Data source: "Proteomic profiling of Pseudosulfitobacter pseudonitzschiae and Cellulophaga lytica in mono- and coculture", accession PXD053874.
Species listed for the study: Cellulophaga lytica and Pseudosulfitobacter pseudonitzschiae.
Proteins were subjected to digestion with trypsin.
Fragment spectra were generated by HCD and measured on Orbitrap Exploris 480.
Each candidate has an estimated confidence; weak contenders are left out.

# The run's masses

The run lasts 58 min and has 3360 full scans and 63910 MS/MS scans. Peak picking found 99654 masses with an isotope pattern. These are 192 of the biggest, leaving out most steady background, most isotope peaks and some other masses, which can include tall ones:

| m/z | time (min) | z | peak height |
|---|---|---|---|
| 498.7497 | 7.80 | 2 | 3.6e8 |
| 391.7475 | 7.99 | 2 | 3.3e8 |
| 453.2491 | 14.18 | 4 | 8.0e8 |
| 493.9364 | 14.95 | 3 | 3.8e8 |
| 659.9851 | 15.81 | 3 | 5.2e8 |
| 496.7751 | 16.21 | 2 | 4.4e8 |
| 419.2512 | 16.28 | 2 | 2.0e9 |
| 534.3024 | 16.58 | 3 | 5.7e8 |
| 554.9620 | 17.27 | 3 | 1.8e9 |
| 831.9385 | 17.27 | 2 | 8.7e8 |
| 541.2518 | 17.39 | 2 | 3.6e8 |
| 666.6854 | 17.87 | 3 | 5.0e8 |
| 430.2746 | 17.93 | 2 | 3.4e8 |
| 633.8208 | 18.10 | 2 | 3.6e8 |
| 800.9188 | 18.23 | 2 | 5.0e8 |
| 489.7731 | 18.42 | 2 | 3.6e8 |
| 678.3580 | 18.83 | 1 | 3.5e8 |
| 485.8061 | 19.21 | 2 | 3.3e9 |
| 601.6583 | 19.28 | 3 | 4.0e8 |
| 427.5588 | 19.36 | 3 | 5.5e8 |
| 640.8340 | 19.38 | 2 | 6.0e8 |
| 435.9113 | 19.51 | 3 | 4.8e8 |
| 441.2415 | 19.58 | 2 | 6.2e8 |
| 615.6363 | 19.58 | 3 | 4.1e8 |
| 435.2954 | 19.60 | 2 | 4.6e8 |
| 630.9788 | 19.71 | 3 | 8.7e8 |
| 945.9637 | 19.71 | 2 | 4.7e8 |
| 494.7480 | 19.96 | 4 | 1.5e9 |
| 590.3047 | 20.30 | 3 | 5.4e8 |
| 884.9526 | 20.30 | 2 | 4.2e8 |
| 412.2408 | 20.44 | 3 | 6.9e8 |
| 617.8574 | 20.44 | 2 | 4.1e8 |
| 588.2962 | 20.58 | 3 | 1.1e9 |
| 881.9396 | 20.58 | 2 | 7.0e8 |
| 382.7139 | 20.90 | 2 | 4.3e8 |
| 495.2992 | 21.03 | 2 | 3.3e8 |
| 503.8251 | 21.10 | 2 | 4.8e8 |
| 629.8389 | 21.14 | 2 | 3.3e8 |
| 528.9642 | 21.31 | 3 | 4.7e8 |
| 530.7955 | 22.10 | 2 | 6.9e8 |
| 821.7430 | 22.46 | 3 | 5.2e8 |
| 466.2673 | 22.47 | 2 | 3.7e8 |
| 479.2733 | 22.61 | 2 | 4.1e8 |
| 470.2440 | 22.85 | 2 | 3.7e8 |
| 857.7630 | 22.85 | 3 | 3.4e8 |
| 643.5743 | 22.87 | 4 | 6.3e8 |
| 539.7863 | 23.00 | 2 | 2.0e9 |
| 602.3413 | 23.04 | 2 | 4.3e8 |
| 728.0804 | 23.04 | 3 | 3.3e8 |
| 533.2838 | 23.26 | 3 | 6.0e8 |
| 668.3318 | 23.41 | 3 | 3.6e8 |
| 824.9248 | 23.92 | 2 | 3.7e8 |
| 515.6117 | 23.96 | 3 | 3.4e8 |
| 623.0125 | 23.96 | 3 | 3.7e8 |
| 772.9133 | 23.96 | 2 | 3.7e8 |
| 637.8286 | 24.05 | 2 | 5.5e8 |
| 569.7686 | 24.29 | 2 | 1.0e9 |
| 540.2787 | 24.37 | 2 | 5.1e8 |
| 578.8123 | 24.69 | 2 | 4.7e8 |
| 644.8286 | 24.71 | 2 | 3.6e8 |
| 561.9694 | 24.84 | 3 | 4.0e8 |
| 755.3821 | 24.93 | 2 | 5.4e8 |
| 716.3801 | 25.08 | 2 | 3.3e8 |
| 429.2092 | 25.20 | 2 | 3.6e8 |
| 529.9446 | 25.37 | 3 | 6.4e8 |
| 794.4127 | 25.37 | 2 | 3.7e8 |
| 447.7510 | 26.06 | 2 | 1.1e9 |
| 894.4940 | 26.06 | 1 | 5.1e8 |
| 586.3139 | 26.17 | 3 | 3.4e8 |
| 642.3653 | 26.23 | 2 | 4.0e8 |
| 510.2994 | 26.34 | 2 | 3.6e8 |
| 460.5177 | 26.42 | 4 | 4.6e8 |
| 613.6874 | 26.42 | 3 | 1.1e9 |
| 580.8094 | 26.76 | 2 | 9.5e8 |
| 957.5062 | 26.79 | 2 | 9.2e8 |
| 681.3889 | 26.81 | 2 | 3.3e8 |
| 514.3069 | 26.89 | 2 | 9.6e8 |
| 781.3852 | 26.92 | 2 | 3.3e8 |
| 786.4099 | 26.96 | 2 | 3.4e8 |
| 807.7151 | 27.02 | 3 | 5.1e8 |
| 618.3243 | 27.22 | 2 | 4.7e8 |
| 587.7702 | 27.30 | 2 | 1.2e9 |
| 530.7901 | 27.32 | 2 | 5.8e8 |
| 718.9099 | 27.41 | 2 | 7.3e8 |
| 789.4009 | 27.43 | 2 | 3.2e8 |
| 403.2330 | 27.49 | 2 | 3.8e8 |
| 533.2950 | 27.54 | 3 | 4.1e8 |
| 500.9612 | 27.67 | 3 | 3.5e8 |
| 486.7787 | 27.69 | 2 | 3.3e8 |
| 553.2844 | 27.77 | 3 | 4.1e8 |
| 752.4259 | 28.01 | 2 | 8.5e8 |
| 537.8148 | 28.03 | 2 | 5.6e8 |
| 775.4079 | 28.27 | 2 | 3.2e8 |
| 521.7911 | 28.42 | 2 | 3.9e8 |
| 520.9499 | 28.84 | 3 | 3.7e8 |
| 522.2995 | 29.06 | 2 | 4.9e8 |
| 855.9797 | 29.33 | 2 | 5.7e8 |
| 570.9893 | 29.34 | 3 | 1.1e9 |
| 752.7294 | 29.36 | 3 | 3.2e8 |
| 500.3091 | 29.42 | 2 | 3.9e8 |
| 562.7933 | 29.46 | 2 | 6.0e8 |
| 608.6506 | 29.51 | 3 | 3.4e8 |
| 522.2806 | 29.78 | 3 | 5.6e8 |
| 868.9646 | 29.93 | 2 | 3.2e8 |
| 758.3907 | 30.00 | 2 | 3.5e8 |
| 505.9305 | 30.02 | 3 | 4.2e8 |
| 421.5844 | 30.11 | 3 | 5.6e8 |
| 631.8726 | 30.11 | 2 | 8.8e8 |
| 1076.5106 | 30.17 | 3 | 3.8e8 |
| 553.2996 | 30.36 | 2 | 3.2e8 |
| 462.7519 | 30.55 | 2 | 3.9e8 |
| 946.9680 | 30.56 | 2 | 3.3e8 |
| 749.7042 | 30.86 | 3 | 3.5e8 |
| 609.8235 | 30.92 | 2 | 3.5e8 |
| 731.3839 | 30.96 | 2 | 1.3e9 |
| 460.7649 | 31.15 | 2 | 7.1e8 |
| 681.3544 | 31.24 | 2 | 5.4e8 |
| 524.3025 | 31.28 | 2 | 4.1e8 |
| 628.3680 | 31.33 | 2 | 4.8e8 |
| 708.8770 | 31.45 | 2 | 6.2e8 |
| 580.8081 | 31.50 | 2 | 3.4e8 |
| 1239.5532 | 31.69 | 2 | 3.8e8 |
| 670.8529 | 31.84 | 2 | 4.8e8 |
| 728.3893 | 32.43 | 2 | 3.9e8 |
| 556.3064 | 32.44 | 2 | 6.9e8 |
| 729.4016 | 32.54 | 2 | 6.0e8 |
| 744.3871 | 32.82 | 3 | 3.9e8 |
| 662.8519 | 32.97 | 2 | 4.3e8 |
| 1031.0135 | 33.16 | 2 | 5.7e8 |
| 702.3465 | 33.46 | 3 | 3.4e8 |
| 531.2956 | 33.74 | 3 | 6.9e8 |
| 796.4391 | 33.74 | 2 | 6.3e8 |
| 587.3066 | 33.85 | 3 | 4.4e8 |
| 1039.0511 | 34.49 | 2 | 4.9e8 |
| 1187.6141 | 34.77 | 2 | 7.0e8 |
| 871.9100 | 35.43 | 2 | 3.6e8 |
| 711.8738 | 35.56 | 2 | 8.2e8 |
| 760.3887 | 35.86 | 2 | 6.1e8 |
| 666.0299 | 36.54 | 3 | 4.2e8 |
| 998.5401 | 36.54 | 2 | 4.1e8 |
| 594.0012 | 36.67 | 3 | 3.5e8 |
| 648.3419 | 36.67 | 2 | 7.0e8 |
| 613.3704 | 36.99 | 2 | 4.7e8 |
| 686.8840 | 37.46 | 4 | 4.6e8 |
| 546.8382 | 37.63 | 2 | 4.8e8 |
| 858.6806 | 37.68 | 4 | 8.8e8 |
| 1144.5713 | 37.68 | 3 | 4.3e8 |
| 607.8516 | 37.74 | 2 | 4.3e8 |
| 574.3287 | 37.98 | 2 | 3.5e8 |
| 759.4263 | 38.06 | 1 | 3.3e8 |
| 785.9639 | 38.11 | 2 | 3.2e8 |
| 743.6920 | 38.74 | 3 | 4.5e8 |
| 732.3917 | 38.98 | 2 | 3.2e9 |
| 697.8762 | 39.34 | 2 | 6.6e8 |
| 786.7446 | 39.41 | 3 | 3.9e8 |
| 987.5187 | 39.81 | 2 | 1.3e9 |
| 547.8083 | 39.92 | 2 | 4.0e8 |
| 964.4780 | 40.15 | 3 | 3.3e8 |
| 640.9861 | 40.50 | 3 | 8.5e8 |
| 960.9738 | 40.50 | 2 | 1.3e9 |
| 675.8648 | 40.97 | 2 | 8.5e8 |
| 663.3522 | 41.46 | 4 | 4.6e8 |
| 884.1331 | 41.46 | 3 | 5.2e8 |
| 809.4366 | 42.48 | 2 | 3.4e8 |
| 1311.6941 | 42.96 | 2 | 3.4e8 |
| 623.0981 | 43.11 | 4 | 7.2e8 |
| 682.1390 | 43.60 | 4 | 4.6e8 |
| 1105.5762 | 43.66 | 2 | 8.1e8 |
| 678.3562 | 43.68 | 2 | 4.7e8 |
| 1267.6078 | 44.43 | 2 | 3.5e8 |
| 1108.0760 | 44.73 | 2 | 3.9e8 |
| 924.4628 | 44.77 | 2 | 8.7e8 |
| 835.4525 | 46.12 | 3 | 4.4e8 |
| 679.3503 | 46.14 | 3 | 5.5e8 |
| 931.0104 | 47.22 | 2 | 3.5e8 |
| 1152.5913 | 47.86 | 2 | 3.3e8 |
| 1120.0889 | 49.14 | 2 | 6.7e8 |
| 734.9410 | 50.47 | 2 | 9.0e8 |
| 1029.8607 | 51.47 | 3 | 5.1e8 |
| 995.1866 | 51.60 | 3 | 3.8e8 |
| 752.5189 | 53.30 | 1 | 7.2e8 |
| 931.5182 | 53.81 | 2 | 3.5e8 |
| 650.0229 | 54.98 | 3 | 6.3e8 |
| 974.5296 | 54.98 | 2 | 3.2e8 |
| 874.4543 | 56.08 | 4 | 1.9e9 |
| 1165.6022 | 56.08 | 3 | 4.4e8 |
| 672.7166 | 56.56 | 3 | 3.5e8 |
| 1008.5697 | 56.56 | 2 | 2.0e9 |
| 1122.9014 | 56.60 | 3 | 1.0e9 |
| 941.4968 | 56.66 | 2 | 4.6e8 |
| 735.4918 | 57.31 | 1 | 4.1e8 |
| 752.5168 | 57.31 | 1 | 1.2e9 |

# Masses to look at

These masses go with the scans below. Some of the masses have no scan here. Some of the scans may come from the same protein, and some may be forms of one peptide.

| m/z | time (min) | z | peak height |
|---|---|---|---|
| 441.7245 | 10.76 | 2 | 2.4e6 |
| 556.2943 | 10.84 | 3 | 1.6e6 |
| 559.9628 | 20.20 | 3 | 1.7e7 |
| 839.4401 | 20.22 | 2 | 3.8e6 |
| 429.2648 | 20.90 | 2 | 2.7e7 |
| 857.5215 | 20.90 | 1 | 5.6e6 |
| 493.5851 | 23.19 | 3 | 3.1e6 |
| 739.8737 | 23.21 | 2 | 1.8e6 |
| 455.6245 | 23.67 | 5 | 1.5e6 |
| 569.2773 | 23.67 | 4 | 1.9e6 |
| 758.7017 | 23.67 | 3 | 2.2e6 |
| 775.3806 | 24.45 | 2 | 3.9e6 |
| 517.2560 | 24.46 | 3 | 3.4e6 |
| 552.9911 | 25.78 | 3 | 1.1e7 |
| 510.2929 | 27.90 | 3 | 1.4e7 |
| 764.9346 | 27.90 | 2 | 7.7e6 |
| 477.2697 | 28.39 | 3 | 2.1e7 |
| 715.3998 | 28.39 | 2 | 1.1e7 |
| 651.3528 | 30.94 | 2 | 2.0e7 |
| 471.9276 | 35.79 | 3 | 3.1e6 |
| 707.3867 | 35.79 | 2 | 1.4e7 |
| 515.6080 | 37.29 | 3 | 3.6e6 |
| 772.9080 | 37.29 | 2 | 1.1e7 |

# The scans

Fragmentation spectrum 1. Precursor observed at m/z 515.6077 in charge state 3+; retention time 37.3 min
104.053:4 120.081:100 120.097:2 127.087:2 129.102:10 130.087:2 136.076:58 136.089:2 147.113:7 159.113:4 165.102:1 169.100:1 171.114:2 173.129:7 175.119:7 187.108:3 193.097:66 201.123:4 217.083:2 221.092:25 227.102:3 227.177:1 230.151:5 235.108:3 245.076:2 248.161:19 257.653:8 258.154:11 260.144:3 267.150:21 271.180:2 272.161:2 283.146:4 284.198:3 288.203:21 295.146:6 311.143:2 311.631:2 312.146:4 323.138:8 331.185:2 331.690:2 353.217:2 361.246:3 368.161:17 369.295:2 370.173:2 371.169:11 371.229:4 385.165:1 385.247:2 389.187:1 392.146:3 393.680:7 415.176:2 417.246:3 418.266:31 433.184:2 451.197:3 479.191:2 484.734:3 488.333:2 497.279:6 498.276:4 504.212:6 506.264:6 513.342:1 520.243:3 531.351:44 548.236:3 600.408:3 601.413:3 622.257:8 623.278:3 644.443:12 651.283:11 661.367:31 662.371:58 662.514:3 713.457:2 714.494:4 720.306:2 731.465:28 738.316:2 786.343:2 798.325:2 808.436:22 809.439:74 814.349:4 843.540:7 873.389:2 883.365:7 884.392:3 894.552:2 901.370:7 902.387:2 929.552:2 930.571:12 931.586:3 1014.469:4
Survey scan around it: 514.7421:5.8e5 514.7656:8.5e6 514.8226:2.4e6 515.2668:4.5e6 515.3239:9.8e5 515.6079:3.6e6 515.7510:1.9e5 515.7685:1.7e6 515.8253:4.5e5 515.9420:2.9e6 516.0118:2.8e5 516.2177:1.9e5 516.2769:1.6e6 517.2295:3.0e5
Peptide call: MKEDFYSILGITK, probability 99%
Peaks accounted for:
* 104.053 = Imm-M
* 120.081 = Imm-F
* 129.102 = y1-H2O
* 130.087 = y1-NH3
* 136.076 = Imm-Y
* 147.113 = y1
* 171.114 = internal LG
* 201.123 = y4-NH3²⁺
* 217.083 = internal ED-CO
* 227.177 = internal IL
* 230.151 = y2-H2O
* 245.076 = internal ED
* 248.161 = y2
* 260.144 = b2
* 272.161 = internal GIT
* 283.146 = internal FY-CO
* 284.198 = internal ILG
* 311.143 = internal FY
* 361.246 = y3
* 371.169 = b3-H2O
* 371.229 = internal SILG
* 385.247 = internal LGIT
* 389.187 = b3
* 392.146 = internal EDF
* 418.266 = y4
* 451.197 = b7²⁺
* 504.212 = b4
* 513.342 = y5-H2O
* 520.243 = internal KEDF
* 531.351 = y5
* 644.443 = y6
* 651.283 = b5
* 713.457 = y7-H2O
* 731.465 = y7
* 814.349 = b6
* 873.389 = a7
* 883.365 = b7-H2O
* 901.370 = b7
* 1014.469 = b8
Likely co-fragmented peptide: GYFFPELR (2+), giving y1 175.119, b2 221.092, y2 288.203, b3 368.161, y3 417.246, y5 661.367, y6 808.436

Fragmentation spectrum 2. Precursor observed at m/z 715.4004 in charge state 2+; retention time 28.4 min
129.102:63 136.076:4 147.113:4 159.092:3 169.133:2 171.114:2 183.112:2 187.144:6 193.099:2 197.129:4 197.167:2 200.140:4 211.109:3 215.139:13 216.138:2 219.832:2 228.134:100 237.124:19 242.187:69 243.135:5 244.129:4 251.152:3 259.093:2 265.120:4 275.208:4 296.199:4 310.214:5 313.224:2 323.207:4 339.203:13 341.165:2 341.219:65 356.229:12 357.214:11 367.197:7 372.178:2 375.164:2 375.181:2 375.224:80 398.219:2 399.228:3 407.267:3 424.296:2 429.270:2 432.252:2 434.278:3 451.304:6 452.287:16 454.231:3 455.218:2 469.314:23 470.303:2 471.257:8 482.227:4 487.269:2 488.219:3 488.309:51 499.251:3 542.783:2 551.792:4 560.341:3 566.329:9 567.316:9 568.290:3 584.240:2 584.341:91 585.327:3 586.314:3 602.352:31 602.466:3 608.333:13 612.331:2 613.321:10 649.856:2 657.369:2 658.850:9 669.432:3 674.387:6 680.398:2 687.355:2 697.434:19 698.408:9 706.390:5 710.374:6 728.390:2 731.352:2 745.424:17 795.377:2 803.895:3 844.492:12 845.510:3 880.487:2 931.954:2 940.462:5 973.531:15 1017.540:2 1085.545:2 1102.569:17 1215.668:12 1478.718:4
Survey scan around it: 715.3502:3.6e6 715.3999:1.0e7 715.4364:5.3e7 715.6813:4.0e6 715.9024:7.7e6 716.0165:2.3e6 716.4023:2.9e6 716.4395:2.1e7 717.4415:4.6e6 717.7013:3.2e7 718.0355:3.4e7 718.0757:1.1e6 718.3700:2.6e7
Peptide call: LTLEEVANGVEKK, probability 99%
Peaks accounted for:
* 129.102 = y1-H2O
* 147.113 = y1
* 187.144 = a2
* 197.129 = b2-H2O
* 215.139 = b2
* 275.208 = y2
* 310.214 = b3-H2O
* 487.269 = y9²⁺
* 542.783 = y10-H2O²⁺
* 551.792 = y10²⁺
* 560.341 = y5
* 568.290 = b5-H2O
* 586.314 = b5
* 608.333 = y11²⁺
* 649.856 = y12-H2O²⁺
* 658.850 = y12²⁺
* 674.387 = y6
* 706.390 = p-H2O²⁺
* 728.390 = y7-NH3
* 745.424 = y7
* 844.492 = y8
* 973.531 = y9
* 1085.545 = y10-NH3
* 1102.569 = y10
* 1215.668 = y11

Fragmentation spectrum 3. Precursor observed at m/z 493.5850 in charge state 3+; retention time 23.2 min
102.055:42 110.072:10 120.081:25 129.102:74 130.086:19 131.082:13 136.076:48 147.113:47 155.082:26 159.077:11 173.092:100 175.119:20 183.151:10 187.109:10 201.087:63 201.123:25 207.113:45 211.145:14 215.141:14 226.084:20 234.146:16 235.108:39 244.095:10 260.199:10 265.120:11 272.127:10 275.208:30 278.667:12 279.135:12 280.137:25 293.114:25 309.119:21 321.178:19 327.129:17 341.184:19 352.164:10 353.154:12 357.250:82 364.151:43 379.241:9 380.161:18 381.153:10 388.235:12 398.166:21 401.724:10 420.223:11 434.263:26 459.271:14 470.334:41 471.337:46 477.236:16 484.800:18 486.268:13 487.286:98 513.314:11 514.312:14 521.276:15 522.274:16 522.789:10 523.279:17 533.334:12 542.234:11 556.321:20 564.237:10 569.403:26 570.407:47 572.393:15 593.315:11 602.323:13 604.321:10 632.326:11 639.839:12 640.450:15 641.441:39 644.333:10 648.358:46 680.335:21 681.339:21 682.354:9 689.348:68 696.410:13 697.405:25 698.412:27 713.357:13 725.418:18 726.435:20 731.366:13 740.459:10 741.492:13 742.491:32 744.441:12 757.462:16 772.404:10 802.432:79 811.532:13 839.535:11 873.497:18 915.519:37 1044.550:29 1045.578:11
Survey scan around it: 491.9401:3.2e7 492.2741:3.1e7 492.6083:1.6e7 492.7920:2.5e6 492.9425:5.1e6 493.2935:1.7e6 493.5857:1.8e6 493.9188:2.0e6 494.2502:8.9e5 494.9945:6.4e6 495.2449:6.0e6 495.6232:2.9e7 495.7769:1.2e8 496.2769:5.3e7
Peptide call: AEAYEILSDPDKK, probability 99%
Peaks accounted for:
* 102.055 = Imm-E
* 129.102 = y1-H2O
* 130.086 = y1-NH3
* 136.076 = Imm-Y
* 147.113 = y1
* 173.092 = a2
* 187.109 = y3-NH3²⁺
* 201.087 = b2
* 272.127 = b3
* 275.208 = y2
* 341.184 = internal PDK
* 364.151 = internal EAY
* 401.724 = y7²⁺
* 477.236 = internal AYEI
* 487.286 = y4
* 522.789 = y9²⁺
* 564.237 = b5
* 602.323 = y5
* 604.321 = y10²⁺
* 639.839 = y11²⁺
* 689.348 = y6
* 802.432 = y7
* 915.519 = y8
* 1044.550 = y9

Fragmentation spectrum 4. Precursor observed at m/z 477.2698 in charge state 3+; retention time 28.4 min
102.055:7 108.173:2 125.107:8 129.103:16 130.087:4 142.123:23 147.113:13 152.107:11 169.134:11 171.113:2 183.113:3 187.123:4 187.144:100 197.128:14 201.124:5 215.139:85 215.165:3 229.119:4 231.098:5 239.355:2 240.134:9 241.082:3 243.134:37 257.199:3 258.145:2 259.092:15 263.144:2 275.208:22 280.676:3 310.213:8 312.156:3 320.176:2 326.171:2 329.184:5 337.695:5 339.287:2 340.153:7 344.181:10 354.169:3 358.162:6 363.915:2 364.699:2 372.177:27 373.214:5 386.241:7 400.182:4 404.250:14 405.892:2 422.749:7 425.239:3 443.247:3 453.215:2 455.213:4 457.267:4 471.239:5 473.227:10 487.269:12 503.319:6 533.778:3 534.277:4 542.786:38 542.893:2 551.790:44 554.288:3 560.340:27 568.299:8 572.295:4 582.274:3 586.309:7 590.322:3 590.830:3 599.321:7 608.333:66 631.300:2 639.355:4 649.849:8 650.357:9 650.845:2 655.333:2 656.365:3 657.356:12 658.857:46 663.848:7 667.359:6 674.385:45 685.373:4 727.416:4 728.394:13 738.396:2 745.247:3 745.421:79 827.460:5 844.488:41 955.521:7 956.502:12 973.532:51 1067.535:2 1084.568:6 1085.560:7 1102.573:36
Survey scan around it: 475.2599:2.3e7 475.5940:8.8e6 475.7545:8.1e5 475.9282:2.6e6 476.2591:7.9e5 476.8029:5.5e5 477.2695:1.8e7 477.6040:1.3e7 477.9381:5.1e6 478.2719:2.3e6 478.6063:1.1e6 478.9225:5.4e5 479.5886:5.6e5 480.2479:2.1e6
The same neutral mass as scan 2, in a different charge state and at about the same time. The peaks in common include scan 2's y7, y8, y9, y9²⁺, y10, y10²⁺, y11²⁺ and y12²⁺.
Peptide call: LTLEEVANGVEKK, probability 99%
Peaks accounted for:
* 102.055 = Imm-E
* 129.103 = y1-H2O
* 130.087 = y1-NH3
* 147.113 = y1
* 171.113 = internal VA
* 187.144 = a2
* 197.128 = b2-H2O
* 201.124 = internal EV-CO
* 215.139 = b2
* 229.119 = internal EV
* 231.098 = internal EE-CO
* 240.134 = internal EK-H2O
* 241.082 = internal EE-H2O
* 243.134 = internal LE
* 257.199 = y2-H2O
* 258.145 = internal EK
* 259.092 = internal EE
* 275.208 = y2
* 280.676 = y5²⁺
* 310.213 = b3-H2O
* 326.171 = internal TLE-H2O
* 329.184 = y6-NH3²⁺
* 337.695 = y6²⁺
* 340.153 = internal EEV-H2O
* 344.181 = internal TLE
* 358.162 = internal EEV
* 364.699 = y7-NH3²⁺
* 372.177 = internal LEE
* 373.214 = y7²⁺
* 386.241 = y3-H2O
* 400.182 = internal NGVE
* 404.250 = y3
* 405.892 = y11³⁺
* 422.749 = y8²⁺
* 457.267 = b4
* 473.227 = internal TLEE
* 487.269 = y9²⁺
* 503.319 = y4
* 542.786 = y10-H2O²⁺
* 551.790 = y10²⁺
* 560.340 = y5
* 568.299 = b5-H2O
* 586.309 = b5
* 608.333 = y11²⁺
* 649.849 = y12-H2O²⁺
* 650.357 = y12-H2O²⁺ isotope
* 657.356 = y6-NH3
* 658.857 = y12²⁺
* 674.385 = y6
* 685.373 = b6
* 727.416 = y7-H2O
* 728.394 = y7-NH3
* 745.421 = y7
* 827.460 = y8-NH3
* 844.488 = y8
* 955.521 = y9-H2O
* 956.502 = y9-NH3
* 973.532 = y9
* 1084.568 = y10-H2O
* 1102.573 = y10

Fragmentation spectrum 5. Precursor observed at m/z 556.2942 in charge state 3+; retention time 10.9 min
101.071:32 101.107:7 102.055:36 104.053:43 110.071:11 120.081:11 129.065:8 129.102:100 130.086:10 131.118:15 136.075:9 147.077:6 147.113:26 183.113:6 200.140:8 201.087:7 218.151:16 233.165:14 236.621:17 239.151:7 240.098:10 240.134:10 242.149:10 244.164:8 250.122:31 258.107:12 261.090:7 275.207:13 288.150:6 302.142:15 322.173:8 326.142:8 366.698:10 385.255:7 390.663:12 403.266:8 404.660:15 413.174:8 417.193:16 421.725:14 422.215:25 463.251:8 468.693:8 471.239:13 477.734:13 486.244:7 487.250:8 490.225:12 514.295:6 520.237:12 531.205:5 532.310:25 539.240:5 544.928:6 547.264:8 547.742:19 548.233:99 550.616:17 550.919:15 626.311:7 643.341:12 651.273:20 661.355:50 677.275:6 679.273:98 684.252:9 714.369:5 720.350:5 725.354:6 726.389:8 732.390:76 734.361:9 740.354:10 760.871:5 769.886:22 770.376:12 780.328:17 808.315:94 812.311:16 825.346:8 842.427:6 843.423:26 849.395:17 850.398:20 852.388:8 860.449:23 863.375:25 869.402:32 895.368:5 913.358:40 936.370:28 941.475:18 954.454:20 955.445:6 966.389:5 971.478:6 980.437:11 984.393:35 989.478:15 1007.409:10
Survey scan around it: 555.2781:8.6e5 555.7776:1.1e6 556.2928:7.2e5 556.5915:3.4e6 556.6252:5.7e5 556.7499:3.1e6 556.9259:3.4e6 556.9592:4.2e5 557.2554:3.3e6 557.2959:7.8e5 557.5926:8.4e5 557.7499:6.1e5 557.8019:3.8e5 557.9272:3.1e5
Peptide call: KAIEFHPDKNPGDAK, probability 90%
Peaks accounted for:
* 101.107 = a1
* 102.055 = Imm-E
* 110.071 = Imm-H
* 120.081 = Imm-F
* 129.102 = y1-H2O
* 130.086 = y1-NH3
* 147.113 = y1
* 183.113 = b2-NH3
* 200.140 = b2
* 218.151 = y2
* 471.239 = y9²⁺
* 487.250 = y5
* 550.616 = p-NH3³⁺
* 725.354 = b13²⁺
* 726.389 = b6
* 734.361 = y13²⁺
* 760.871 = b14²⁺
* 769.886 = y14²⁺
* 941.475 = y9
Likely co-fragmented peptide: MREMMEQAEEQKK (3+), giving y2 275.207, b2 288.150, y3 403.266, b3 417.193, y4 532.310, b4 548.233, y5 661.355, b5 679.273, y6 732.390, b6 808.315, y7 860.449, b7 936.370, b8 1007.409

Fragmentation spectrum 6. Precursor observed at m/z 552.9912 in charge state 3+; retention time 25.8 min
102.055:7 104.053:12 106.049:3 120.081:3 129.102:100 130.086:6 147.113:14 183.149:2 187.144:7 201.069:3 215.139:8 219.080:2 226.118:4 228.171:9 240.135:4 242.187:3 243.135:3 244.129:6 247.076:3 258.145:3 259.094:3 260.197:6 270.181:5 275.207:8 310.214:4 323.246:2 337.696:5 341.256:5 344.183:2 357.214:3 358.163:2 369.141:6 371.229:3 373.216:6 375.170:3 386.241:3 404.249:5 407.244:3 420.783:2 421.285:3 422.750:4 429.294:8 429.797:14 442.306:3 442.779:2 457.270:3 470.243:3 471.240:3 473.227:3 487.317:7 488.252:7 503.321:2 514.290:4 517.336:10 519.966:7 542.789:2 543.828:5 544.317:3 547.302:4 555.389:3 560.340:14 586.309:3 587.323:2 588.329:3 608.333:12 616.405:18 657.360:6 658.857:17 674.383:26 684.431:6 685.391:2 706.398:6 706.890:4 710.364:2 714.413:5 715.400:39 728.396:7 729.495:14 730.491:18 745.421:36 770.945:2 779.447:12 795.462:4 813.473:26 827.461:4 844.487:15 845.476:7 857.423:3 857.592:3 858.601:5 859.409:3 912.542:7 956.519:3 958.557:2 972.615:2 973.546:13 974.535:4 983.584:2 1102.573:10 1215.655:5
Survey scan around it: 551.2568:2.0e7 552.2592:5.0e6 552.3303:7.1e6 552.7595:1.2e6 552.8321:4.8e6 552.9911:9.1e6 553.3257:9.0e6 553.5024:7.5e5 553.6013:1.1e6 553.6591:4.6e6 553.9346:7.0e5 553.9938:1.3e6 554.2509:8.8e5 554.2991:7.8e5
Against scan 4, the neutral mass is about 227.16 Da heavier. Recurring here: that scan's y7, y7²⁺, y8, y8²⁺, y9, y10, y11²⁺ and y12²⁺. Moved by the same mass: that scan's b2 to 442.306 (b4 here), b4 to 684.431 (b6 here), b5 to 813.473 (b7 here), b6 to 912.542 (b8 here).
Peptide call: VKLTLEEVANGVEKK, probability 99%
Peaks accounted for:
* 102.055 = Imm-E
* 129.102 = y1-H2O
* 130.086 = y1-NH3
* 147.113 = y1
* 187.144 = internal LT-CO
* 215.139 = internal LT
* 228.171 = b2
* 240.135 = internal EK-H2O
* 242.187 = internal KL
* 243.135 = internal LE
* 258.145 = internal EK
* 259.094 = internal EE
* 275.207 = y2
* 323.246 = b3-H2O
* 337.696 = y6²⁺
* 341.256 = b3
* 344.183 = internal TLE
* 357.214 = internal VEK
* 358.163 = internal EEV
* 373.216 = y7²⁺
* 386.241 = y3-H2O
* 404.249 = y3
* 407.244 = b7²⁺
* 422.750 = y8²⁺
* 442.306 = b4
* 457.270 = internal LTLE
* 473.227 = internal TLEE
* 503.321 = y4
* 519.966 = y14³⁺
* 542.789 = y10-H2O²⁺
* 555.389 = b5
* 560.340 = y5
* 608.333 = y11²⁺
* 657.360 = y6-NH3
* 658.857 = y12²⁺
* 674.383 = y6
* 684.431 = b6
* 706.398 = y13-H2O²⁺
* 706.890 = y13-NH3²⁺
* 715.400 = y13²⁺
* 728.396 = y7-NH3
* 745.421 = y7
* 770.945 = y14-NH3²⁺
* 779.447 = y14²⁺
* 795.462 = b7-H2O
* 813.473 = b7
* 827.461 = y8-NH3
* 844.487 = y8
* 912.542 = b8
* 956.519 = y9-NH3
* 973.546 = y9
* 983.584 = b9
* 1102.573 = y10
* 1215.655 = y11
Likely co-fragmented peptide: MDKLVSGILK (2+), giving b2 247.076, y2 260.197, b3 375.170, b4 488.252, y5 517.336, b5 587.323, y6 616.405, y9 972.615

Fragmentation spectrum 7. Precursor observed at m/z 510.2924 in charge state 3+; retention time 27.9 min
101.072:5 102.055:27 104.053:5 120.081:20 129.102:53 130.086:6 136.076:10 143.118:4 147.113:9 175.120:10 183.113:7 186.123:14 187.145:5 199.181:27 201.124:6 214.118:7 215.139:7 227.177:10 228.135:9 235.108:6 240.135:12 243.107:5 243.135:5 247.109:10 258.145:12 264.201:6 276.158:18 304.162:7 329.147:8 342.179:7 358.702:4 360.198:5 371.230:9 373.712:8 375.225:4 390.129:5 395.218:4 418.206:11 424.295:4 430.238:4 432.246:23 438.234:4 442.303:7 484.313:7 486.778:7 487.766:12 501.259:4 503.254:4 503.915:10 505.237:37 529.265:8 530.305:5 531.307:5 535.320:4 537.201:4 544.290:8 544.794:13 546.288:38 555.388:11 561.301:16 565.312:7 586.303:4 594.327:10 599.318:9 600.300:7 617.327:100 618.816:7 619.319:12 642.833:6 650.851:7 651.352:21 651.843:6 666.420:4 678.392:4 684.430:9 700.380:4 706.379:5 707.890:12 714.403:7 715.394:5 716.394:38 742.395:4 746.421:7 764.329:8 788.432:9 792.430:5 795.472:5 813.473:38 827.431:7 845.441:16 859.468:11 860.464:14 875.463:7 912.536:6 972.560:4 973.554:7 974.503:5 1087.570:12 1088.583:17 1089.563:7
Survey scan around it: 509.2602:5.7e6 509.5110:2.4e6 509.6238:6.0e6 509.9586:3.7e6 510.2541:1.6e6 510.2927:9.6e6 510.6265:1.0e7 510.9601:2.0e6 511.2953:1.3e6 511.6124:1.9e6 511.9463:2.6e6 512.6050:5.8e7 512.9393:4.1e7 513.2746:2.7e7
Compared with scan 6, the neutral mass is about 128.10 Da lighter. Shared peaks include that scan's b4, b5, b6, b7, b8 and y1. Moved by the same mass: that scan's y3 to 276.158 (y2 here), y4 to 375.225 (y3 here), y5 to 432.246 (y4 here), y6 to 546.288 (y5 here), y7 to 617.327 (y6 here).
Peptide call: VKLTLEEVANGVEK, probability 99%
Peaks accounted for:
* 102.055 = Imm-E
* 129.102 = y1-H2O
* 130.086 = y1-NH3
* 147.113 = y1
* 187.145 = internal LT-CO
* 215.139 = internal LT
* 243.107 = internal ANG
* 243.135 = internal LE
* 258.145 = y2-H2O
* 276.158 = y2
* 342.179 = internal VANG
* 358.702 = y7²⁺
* 375.225 = y3
* 424.295 = b4-H2O
* 432.246 = y4
* 442.303 = b4
* 529.265 = y5-NH3
* 544.290 = y10²⁺
* 546.288 = y5
* 555.388 = b5
* 586.303 = y11-NH3²⁺
* 599.318 = y6-H2O
* 600.300 = y6-NH3
* 617.327 = y6
* 642.833 = y12-NH3²⁺
* 651.352 = y12²⁺
* 666.420 = b6-H2O
* 684.430 = b6
* 715.394 = y13²⁺
* 716.394 = y7
* 795.472 = b7-H2O
* 813.473 = b7
* 827.431 = y8-H2O
* 845.441 = y8
* 912.536 = b8
* 1087.570 = y10

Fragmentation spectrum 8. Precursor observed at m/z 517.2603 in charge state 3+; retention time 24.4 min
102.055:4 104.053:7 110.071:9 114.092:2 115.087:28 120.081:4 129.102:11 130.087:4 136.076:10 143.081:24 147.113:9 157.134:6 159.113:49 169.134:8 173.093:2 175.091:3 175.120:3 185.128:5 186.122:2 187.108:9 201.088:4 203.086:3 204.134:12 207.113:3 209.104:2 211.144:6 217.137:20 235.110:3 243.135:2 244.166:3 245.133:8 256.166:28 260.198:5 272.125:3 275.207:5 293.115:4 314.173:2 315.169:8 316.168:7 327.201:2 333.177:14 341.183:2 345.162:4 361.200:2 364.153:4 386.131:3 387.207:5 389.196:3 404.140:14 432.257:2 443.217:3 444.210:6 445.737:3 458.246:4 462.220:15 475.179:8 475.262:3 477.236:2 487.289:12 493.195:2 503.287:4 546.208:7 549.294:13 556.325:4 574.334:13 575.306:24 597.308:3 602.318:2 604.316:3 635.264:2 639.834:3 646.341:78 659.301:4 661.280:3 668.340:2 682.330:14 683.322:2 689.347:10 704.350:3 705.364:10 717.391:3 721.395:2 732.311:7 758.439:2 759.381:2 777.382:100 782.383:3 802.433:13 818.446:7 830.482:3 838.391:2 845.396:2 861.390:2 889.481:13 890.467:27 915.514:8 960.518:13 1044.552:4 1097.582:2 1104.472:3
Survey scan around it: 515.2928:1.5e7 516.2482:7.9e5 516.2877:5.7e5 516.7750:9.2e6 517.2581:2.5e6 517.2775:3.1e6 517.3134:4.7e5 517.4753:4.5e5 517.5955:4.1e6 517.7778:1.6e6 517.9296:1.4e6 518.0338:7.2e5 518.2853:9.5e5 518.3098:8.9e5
Relative to scan 3, this peptide measures about 71.03 Da heavier. Recurring here: scan 3's y4, y5, y6, y7, y8, y9, y10²⁺ and y11²⁺. Moved by the same mass: that scan's b5 to 635.264 (b6 here).
Peptide call: AAEAYEILSDPDKK, probability 90%
Peaks accounted for:
* 102.055 = Imm-E
* 115.087 = a2
* 129.102 = y1-H2O
* 130.087 = y1-NH3
* 136.076 = Imm-Y
* 143.081 = b2
* 147.113 = y1
* 187.108 = y3-NH3²⁺
* 272.125 = b3
* 275.207 = y2
* 487.289 = y4
* 602.318 = y5
* 604.316 = y10²⁺
* 635.264 = b6
* 639.834 = y11²⁺
* 689.347 = y6
* 704.350 = y12²⁺
* 802.433 = y7
* 915.514 = y8
* 1044.552 = y9

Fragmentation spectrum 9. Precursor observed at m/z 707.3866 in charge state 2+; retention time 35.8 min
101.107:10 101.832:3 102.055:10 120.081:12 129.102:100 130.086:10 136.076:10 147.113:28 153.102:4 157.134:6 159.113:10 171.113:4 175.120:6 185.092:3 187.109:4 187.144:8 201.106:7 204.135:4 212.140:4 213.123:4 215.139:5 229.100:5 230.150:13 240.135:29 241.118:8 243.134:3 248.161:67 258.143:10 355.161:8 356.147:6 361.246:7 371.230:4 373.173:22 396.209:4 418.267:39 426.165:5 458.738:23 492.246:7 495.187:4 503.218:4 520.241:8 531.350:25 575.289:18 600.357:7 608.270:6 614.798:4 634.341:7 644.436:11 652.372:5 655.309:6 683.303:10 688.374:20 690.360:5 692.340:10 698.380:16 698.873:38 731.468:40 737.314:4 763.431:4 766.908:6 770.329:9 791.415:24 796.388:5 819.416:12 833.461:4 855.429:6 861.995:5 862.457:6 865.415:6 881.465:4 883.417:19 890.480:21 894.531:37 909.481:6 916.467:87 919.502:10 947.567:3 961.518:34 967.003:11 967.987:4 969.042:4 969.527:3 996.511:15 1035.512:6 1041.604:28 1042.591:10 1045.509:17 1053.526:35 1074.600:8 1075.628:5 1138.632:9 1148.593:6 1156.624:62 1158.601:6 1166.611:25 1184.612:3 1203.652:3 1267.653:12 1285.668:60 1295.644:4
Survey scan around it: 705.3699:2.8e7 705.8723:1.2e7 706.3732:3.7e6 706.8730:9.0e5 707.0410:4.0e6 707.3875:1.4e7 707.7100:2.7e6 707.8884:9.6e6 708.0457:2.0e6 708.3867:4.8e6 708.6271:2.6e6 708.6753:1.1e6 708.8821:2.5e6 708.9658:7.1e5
Relative to scan 1, the neutral mass is about 131.04 Da lighter. Shared peaks include scan 1's y1, y2, y3, y4, y5, y6 and y7. Shifted by that mass: scan 1's b3 to 258.143 (b2 here), b4 to 373.173 (b3 here), b5 to 520.241 (b4 here), b6 to 683.303 (b5 here), b7 to 770.329 (b6 here).
Peptide call: KEDFYSILGITK, probability 99%
Peaks accounted for:
* 101.107 = a1
* 102.055 = Imm-E
* 120.081 = Imm-F
* 129.102 = y1-H2O
* 130.086 = y1-NH3
* 136.076 = Imm-Y
* 147.113 = y1
* 171.113 = internal LG
* 187.144 = internal IT-CO
* 215.139 = internal IT
* 230.150 = a2
* 240.135 = b2-H2O
* 241.118 = b2-NH3
* 248.161 = y2
* 258.143 = b2
* 355.161 = b3-H2O
* 356.147 = b3-NH3
* 361.246 = y3
* 371.230 = internal SILG
* 373.173 = b3
* 418.267 = y4
* 426.165 = internal DFY
* 492.246 = a4
* 503.218 = b4-NH3
* 520.241 = b4
* 531.350 = y5
* 575.289 = b10-NH3²⁺
* 644.436 = y6
* 655.309 = a5
* 683.303 = b5
* 698.380 = p-H2O²⁺
* 698.873 = p-NH3²⁺
* 731.468 = y7
* 770.329 = b6
* 855.429 = a7
* 865.415 = b7-H2O
* 883.417 = b7
* 894.531 = y8
* 996.511 = b8
* 1035.512 = b9-H2O
* 1041.604 = y9
* 1053.526 = b9
* 1148.593 = b10-H2O
* 1156.624 = y10
* 1166.611 = b10
* 1267.653 = b11
* 1285.668 = y11

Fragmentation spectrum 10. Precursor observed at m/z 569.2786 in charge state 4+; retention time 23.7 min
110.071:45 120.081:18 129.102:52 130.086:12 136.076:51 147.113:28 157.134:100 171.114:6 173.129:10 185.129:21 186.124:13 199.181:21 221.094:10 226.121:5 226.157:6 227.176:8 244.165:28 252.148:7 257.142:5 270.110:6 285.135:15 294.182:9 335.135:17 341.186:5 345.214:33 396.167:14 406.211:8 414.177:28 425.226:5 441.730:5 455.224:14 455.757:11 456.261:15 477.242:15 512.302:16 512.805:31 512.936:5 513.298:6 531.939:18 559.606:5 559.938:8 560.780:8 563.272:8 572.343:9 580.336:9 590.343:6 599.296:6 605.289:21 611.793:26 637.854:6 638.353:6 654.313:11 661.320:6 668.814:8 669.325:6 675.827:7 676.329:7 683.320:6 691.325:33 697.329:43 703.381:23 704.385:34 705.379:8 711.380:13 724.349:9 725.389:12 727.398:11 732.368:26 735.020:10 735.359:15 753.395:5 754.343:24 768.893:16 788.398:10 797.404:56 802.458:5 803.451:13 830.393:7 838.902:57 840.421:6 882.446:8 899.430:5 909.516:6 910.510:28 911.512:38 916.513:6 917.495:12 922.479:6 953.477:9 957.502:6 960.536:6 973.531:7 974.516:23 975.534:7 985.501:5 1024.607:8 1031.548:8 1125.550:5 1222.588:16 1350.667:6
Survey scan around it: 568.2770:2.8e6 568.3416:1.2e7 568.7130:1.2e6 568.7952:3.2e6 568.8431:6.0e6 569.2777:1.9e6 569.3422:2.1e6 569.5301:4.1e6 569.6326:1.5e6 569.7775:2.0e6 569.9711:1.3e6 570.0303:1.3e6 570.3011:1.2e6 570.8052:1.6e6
Peptide call: AIEFHPDKNPGDAKAEEMFK, probability 99%
Peaks accounted for:
* 110.071 = Imm-H
* 120.081 = Imm-F
* 129.102 = y1-H2O
* 130.086 = y1-NH3
* 147.113 = y1
* 157.134 = a2
* 185.129 = b2
* 270.110 = internal PGD
* 294.182 = y2
* 341.186 = internal PDK
* 396.167 = internal EFH-H2O
* 414.177 = internal EFH
* 425.226 = y3
* 441.730 = y7²⁺
* 455.224 = internal PDKN
* 477.242 = y8²⁺
* 559.606 = y15³⁺
* 559.938 = y15³⁺ isotope
* 563.272 = y10²⁺
* 605.289 = y16³⁺
* 611.793 = y11²⁺
* 654.313 = y17³⁺
* 661.320 = b12²⁺
* 668.814 = y12²⁺
* 697.329 = y18³⁺
* 724.349 = y13-NH3²⁺
* 735.020 = y19³⁺
* 735.359 = y19³⁺ isotope
* 754.343 = y6
* 830.393 = y15-NH3²⁺
* 838.902 = y15²⁺
* 882.446 = y7
* 953.477 = y8
* 1222.588 = y11
Likely co-fragmented peptide: YGNVMNIPTK (2+), giving b2 221.094, b3 335.135, y3 345.214, y5 572.343, y6 703.381

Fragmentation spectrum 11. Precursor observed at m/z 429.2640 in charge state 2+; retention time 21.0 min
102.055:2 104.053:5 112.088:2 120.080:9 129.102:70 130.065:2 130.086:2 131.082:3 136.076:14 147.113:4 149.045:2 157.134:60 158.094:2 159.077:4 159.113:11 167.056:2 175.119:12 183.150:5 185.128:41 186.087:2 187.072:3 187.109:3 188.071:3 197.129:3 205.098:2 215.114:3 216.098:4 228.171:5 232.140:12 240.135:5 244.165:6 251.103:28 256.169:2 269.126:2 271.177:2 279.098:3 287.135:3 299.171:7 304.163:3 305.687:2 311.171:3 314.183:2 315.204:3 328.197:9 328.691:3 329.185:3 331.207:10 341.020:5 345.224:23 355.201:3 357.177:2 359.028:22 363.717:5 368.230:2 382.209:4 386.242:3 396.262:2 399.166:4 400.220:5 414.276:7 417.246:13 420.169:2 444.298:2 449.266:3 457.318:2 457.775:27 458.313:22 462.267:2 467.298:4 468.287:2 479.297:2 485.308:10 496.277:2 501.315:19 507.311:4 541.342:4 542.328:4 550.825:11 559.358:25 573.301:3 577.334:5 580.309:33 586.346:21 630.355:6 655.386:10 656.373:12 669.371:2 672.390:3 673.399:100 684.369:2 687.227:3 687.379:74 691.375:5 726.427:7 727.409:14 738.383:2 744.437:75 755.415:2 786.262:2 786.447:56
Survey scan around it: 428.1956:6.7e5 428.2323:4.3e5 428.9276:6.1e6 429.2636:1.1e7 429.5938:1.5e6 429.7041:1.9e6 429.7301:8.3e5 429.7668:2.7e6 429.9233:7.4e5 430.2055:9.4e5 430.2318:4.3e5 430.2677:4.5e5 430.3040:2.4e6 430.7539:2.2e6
Peptide call: IANTILGR, probability 99%
Peaks accounted for:
* 112.088 = Imm-R-NH3
* 157.134 = a2
* 158.094 = y1-NH3
* 175.119 = y1
* 185.128 = b2
* 186.087 = internal AN
* 215.114 = y2-NH3
* 216.098 = internal NT
* 232.140 = y2
* 269.126 = internal ANT-H2O
* 271.177 = a3
* 287.135 = internal ANT
* 299.171 = b3
* 328.197 = y3-NH3
* 328.691 = y6-NH3²⁺
* 345.224 = y3
* 363.717 = y7-H2O²⁺
* 382.209 = b4-H2O
* 400.220 = b4
* 458.313 = y4
* 496.277 = b5-NH3
* 541.342 = y5-H2O
* 542.328 = y5-NH3
* 559.358 = y5
* 655.386 = y6-H2O
* 656.373 = y6-NH3
* 673.399 = y6
* 726.427 = y7-H2O
* 727.409 = y7-NH3
* 744.437 = y7
Likely co-fragmented peptide: IASVKVGEGIVGR (3+), giving y3 331.207, y5 501.315, y6 630.355, y7 687.379, y8 786.447

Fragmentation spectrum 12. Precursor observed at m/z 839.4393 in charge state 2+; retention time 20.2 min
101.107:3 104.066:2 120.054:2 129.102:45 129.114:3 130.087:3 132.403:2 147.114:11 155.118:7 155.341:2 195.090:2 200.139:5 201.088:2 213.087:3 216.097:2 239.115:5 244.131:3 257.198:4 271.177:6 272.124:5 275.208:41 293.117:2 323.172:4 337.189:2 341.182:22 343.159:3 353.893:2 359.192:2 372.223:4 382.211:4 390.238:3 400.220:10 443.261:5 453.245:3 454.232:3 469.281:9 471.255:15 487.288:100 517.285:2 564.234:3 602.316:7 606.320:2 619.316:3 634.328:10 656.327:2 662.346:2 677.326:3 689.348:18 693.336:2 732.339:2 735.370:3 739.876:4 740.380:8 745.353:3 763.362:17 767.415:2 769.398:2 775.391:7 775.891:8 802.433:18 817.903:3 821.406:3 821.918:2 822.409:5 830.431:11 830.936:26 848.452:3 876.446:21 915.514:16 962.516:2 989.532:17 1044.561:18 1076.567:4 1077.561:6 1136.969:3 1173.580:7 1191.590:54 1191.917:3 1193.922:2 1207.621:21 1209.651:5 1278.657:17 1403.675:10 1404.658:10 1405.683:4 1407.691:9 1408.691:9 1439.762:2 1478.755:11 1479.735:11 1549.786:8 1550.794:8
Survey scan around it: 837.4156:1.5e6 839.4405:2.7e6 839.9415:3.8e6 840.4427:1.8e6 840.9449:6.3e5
Relative to scan 8, this peptide measures about 128.10 Da heavier. The peaks in common include scan 8's y1, y2, y4, y5, y6, y7, y8 and y9. Moved by the same mass: that scan's b3 to 400.220 (b4 here), b6 to 763.362 (b7 here).
Peptide call: KAAEAYEILSDPDKK, probability 99%
Peaks accounted for:
* 101.107 = a1
* 129.102 = y1-H2O
* 130.087 = y1-NH3
* 147.114 = y1
* 200.139 = b2
* 201.088 = internal AE
* 213.087 = internal DP
* 244.131 = internal DK
* 257.198 = y2-H2O
* 271.177 = b3
* 272.124 = internal AAE
* 275.208 = y2
* 341.182 = internal PDK
* 343.159 = internal AAEA
* 372.223 = y3-H2O
* 382.211 = b4-H2O
* 390.238 = y3
* 400.220 = b4
* 443.261 = a5
* 453.245 = b5-H2O
* 454.232 = b5-NH3
* 469.281 = y4-H2O
* 471.255 = b5
* 487.288 = y4
* 602.316 = y5
* 634.328 = b6
* 689.348 = y6
* 693.336 = b13-H2O²⁺
* 735.370 = a7
* 739.876 = y13²⁺
* 745.353 = b7-H2O
* 763.362 = b7
* 775.391 = y14²⁺
* 775.891 = y14²⁺ isotope
* 802.433 = y7
* 830.431 = p-H2O²⁺
* 830.936 = p-NH3²⁺
* 848.452 = a8
* 876.446 = b8
* 915.514 = y8
* 989.532 = b9
* 1044.561 = y9
* 1076.567 = b10
* 1173.580 = b11-H2O
* 1191.590 = b11
* 1207.621 = y10
* 1278.657 = y11
* 1403.675 = b13
* 1407.691 = y12
* 1408.691 = y12 isotope
* 1478.755 = y13
* 1549.786 = y14
* 1550.794 = y14 isotope

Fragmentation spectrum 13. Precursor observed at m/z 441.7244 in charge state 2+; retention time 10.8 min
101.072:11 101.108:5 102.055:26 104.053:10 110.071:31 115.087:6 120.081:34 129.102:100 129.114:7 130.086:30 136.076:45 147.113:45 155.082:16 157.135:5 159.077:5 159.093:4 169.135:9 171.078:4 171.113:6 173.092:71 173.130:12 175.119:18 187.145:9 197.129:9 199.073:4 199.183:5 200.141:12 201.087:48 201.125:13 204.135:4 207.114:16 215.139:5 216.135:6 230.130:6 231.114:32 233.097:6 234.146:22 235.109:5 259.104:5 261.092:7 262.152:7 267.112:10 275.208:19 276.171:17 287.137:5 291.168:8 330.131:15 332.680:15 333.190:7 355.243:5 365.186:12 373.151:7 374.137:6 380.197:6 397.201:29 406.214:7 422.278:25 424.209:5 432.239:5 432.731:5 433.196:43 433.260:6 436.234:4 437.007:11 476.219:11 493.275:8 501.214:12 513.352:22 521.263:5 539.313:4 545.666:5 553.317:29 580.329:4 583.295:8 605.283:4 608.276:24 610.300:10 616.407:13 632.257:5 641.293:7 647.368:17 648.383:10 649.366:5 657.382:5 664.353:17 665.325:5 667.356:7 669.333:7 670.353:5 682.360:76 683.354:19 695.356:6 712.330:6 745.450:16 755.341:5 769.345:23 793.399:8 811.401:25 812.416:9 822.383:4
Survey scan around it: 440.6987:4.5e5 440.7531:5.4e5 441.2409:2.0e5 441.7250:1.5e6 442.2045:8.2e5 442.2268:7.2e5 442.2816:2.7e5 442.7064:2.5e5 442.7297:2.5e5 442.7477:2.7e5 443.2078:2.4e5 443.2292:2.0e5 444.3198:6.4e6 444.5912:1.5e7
Peptide call: AEEMFKK, probability 99%
Peaks accounted for:
* 101.108 = Imm-K
* 102.055 = Imm-E
* 104.053 = Imm-M
* 120.081 = Imm-F
* 129.102 = y1-H2O
* 130.086 = y1-NH3
* 147.113 = y1
* 173.092 = a2
* 201.087 = b2
* 275.208 = y2
* 330.131 = b3
* 332.680 = y5-H2O²⁺
* 397.201 = y6-H2O²⁺
* 422.278 = y3
* 553.317 = y4
* 664.353 = y5-H2O
* 682.360 = y5
* 793.399 = y6-H2O
* 811.401 = y6

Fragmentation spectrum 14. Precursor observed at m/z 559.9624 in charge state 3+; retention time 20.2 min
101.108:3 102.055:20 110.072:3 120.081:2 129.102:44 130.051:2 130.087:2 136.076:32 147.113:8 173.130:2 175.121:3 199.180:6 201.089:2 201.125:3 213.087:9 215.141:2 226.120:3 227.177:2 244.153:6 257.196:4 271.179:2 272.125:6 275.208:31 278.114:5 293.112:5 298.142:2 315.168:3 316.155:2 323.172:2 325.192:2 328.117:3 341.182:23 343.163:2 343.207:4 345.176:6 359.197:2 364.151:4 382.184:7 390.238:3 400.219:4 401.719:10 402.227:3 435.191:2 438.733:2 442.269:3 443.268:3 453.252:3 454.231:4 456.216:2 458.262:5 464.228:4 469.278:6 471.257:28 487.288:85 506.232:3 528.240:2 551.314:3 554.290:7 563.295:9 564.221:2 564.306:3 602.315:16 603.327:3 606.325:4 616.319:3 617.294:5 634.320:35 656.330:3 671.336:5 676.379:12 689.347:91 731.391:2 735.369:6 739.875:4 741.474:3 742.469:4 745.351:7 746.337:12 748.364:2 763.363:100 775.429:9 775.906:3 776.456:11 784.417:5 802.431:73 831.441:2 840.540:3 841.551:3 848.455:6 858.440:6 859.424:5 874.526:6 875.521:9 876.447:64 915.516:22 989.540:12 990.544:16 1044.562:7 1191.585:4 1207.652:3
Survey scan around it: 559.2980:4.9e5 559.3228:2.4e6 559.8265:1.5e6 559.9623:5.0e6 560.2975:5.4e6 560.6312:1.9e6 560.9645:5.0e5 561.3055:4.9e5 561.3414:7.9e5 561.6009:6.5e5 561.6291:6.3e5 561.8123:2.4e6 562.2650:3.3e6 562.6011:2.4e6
Same neutral mass as scan 12, in a different charge state and at about the same time. Recurring here: scan 12's y3, y4, y5, y6, y7, y8, y9 and y13²⁺.
Peptide call: KAAEAYEILSDPDKK, probability 99%
Peaks accounted for:
* 101.108 = a1
* 102.055 = Imm-E
* 129.102 = y1-H2O
* 130.087 = y1-NH3
* 136.076 = Imm-Y
* 147.113 = y1
* 173.130 = internal LS-CO
* 199.180 = internal IL-CO
* 201.125 = internal LS
* 213.087 = internal DP
* 227.177 = internal IL
* 257.196 = y2-H2O
* 271.179 = b3
* 272.125 = internal AAE
* 275.208 = y2
* 293.112 = internal YE
* 328.117 = internal DPD
* 341.182 = internal PDK
* 343.163 = internal AAEA
* 345.176 = y6²⁺
* 364.151 = internal EAY
* 382.184 = b7²⁺
* 390.238 = y3
* 400.219 = b4
* 401.719 = y7²⁺
* 435.191 = internal AEAY
* 454.231 = b5-NH3
* 458.262 = y8²⁺
* 469.278 = y4-H2O
* 471.257 = b5
* 487.288 = y4
* 554.290 = p-NH3³⁺
* 602.315 = y5
* 606.325 = a6
* 617.294 = b6-NH3
* 634.320 = b6
* 671.336 = y6-H2O
* 689.347 = y6
* 735.369 = a7
* 739.875 = y13²⁺
* 745.351 = b7-H2O
* 746.337 = b7-NH3
* 763.363 = b7
* 784.417 = y7-H2O
* 802.431 = y7
* 848.455 = a8
* 858.440 = b8-H2O
* 859.424 = b8-NH3
* 876.447 = b8
* 915.516 = y8
* 989.540 = b9
* 1044.562 = y9
* 1191.585 = b11

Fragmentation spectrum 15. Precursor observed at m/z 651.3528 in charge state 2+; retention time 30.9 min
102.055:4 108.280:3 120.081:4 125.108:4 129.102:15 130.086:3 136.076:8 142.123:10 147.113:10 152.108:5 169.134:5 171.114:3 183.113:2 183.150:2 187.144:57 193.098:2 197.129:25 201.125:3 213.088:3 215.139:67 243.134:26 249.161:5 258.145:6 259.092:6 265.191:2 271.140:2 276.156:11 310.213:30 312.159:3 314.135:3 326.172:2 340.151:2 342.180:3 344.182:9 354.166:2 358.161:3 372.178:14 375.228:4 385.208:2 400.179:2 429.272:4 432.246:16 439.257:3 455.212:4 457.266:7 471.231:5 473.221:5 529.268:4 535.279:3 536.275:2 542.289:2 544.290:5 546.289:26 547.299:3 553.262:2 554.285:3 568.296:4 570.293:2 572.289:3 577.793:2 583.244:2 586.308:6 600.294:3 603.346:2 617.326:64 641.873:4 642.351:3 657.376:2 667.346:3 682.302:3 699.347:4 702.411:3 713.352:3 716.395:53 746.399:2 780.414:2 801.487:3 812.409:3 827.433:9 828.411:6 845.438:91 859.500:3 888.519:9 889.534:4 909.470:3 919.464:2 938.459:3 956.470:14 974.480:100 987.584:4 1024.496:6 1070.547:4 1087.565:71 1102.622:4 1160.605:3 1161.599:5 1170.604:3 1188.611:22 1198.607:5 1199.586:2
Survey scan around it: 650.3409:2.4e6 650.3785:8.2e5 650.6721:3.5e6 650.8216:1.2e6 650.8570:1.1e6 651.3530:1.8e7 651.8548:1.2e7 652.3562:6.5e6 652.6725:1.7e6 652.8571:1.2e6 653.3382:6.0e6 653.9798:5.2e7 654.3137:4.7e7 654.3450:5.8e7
Relative to scan 2, the neutral mass is about 128.10 Da lighter. Recurring here: scan 2's b2, b5 and y1. Shifted by that mass: that scan's y5 to 432.246 (y4 here), y6 to 546.289 (y5 here), y7 to 617.326 (y6 here), y8 to 716.395 (y7 here), y9 to 845.438 (y8 here).
Peptide call: LTLEEVANGVEK, probability 99%
Peaks accounted for:
* 102.055 = Imm-E
* 129.102 = y1-H2O
* 130.086 = y1-NH3
* 147.113 = y1
* 171.114 = internal VA
* 187.144 = a2
* 197.129 = b2-H2O
* 215.139 = b2
* 243.134 = internal LE
* 258.145 = y2-H2O
* 259.092 = internal EE
* 271.140 = internal NGV
* 276.156 = y2
* 310.213 = b3-H2O
* 326.172 = internal TLE-H2O
* 340.151 = internal EEV-H2O
* 342.180 = internal VANG
* 344.182 = internal TLE
* 354.166 = internal LEE-H2O
* 358.161 = internal EEV
* 372.178 = internal LEE
* 375.228 = y3
* 429.272 = a4
* 432.246 = y4
* 439.257 = b4-H2O
* 457.266 = b4
* 473.221 = internal TLEE
* 529.268 = y5-NH3
* 535.279 = y10-H2O²⁺
* 544.290 = y10²⁺
* 546.289 = y5
* 568.296 = b5-H2O
* 586.308 = b5
* 600.294 = y6-NH3
* 617.326 = y6
* 642.351 = p-H2O²⁺
* 716.395 = y7
* 827.433 = y8-H2O
* 828.411 = y8-NH3
* 845.438 = y8
* 909.470 = b9-H2O
* 956.470 = y9-H2O
* 974.480 = y9
* 1070.547 = y10-NH3
* 1087.565 = y10
* 1170.604 = y11-H2O
* 1188.611 = y11

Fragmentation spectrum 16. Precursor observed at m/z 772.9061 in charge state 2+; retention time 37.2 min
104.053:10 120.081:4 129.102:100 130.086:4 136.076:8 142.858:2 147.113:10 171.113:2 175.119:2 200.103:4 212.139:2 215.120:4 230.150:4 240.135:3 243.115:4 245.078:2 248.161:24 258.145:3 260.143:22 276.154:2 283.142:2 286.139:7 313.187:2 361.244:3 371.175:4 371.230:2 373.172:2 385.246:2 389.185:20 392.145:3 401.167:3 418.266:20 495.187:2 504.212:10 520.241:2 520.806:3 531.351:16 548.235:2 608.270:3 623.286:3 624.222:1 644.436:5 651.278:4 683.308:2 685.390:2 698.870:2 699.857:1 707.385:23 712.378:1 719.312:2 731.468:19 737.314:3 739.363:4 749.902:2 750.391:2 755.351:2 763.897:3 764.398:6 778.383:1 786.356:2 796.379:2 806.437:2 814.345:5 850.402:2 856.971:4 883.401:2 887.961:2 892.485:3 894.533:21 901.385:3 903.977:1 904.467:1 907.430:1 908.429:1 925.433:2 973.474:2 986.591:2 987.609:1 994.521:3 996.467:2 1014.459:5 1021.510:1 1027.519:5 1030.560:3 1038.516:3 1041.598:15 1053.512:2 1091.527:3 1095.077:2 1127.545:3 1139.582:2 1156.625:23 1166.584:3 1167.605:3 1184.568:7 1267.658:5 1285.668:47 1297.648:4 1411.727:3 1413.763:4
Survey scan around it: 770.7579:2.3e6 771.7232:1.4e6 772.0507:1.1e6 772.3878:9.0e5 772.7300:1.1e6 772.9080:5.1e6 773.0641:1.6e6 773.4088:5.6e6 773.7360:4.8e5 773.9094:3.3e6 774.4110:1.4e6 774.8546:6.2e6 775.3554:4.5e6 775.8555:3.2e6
The same neutral mass as scan 1, at another charge and at about the same time. The peaks in common include that scan's b8, y1, y2, y3, y4, y5, y6 and y7.
Peptide call: MKEDFYSILGITK, probability 99%
Peaks accounted for:
* 104.053 = Imm-M
* 120.081 = Imm-F
* 129.102 = y1-H2O
* 130.086 = y1-NH3
* 136.076 = Imm-Y
* 147.113 = y1
* 171.113 = internal LG
* 230.150 = y2-H2O
* 240.135 = internal KE-H2O
* 243.115 = b2-NH3
* 245.078 = internal ED
* 248.161 = y2
* 258.145 = internal KE
* 260.143 = b2
* 361.244 = y3
* 371.175 = b3-H2O
* 371.230 = internal SILG
* 373.172 = internal KED
* 385.246 = internal LGIT
* 389.185 = b3
* 392.145 = internal EDF
* 418.266 = y4
* 504.212 = b4
* 520.241 = internal KEDF
* 531.351 = y5
* 623.286 = a5
* 644.436 = y6
* 651.278 = b5
* 698.870 = y12-NH3²⁺
* 699.857 = b12²⁺
* 707.385 = y12²⁺
* 731.468 = y7
* 763.897 = p-H2O²⁺
* 764.398 = p-NH3²⁺
* 814.345 = b6
* 894.533 = y8
* 901.385 = b7
* 1014.459 = b8
* 1041.598 = y9
* 1127.545 = b9
* 1156.625 = y10
* 1184.568 = b10
* 1267.658 = y11-H2O
* 1285.668 = y11
* 1297.648 = b11
* 1413.763 = y12

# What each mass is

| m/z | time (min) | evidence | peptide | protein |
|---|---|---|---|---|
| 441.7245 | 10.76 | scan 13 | AEEMFKK | dnaJ |
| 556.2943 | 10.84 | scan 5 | KAIEFHPDKNPGDAK | dnaJ |
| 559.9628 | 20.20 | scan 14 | KAAEAYEILSDPDKK | dnaJ |
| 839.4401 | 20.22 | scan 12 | KAAEAYEILSDPDKK | dnaJ |
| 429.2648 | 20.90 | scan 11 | IANTILGR | dnaJ |
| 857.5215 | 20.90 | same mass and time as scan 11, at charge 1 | IANTILGR | dnaJ |
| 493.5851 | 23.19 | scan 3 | AEAYEILSDPDKK | dnaJ |
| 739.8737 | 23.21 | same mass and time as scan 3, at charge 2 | AEAYEILSDPDKK | dnaJ |
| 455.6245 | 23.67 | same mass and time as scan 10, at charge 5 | AIEFHPDKNPGDAKAEEMFK | dnaJ |
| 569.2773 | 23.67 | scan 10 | AIEFHPDKNPGDAKAEEMFK | dnaJ |
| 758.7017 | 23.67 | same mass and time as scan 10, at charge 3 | AIEFHPDKNPGDAKAEEMFK | dnaJ |
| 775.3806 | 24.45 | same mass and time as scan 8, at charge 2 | AAEAYEILSDPDKK | dnaJ |
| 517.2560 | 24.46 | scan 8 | AAEAYEILSDPDKK | dnaJ |
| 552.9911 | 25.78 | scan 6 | VKLTLEEVANGVEKK | dnaJ |
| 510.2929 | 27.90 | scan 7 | VKLTLEEVANGVEK | dnaJ |
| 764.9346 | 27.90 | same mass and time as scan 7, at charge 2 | VKLTLEEVANGVEK | dnaJ |
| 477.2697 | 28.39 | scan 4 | LTLEEVANGVEKK | dnaJ |
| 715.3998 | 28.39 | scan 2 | LTLEEVANGVEKK | dnaJ |
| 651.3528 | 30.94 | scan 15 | LTLEEVANGVEK | dnaJ |
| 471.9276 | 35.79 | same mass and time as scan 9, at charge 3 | KEDFYSILGITK | dnaJ |
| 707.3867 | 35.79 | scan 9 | KEDFYSILGITK | dnaJ |
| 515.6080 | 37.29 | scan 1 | MKEDFYSILGITK | dnaJ |
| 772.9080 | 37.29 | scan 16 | MKEDFYSILGITK | dnaJ |

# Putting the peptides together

- Scans 1, 2, 3, 4, 5, 6, 7, 8, 9, 10, 11, 12, 13, 14, 15 and 16: 13 peptides of Chaperone protein DnaJ (dnaJ, F0RHQ9). These scans cover residues 1-13, 27-62, 129-143 and 172-179 of its 373 residues.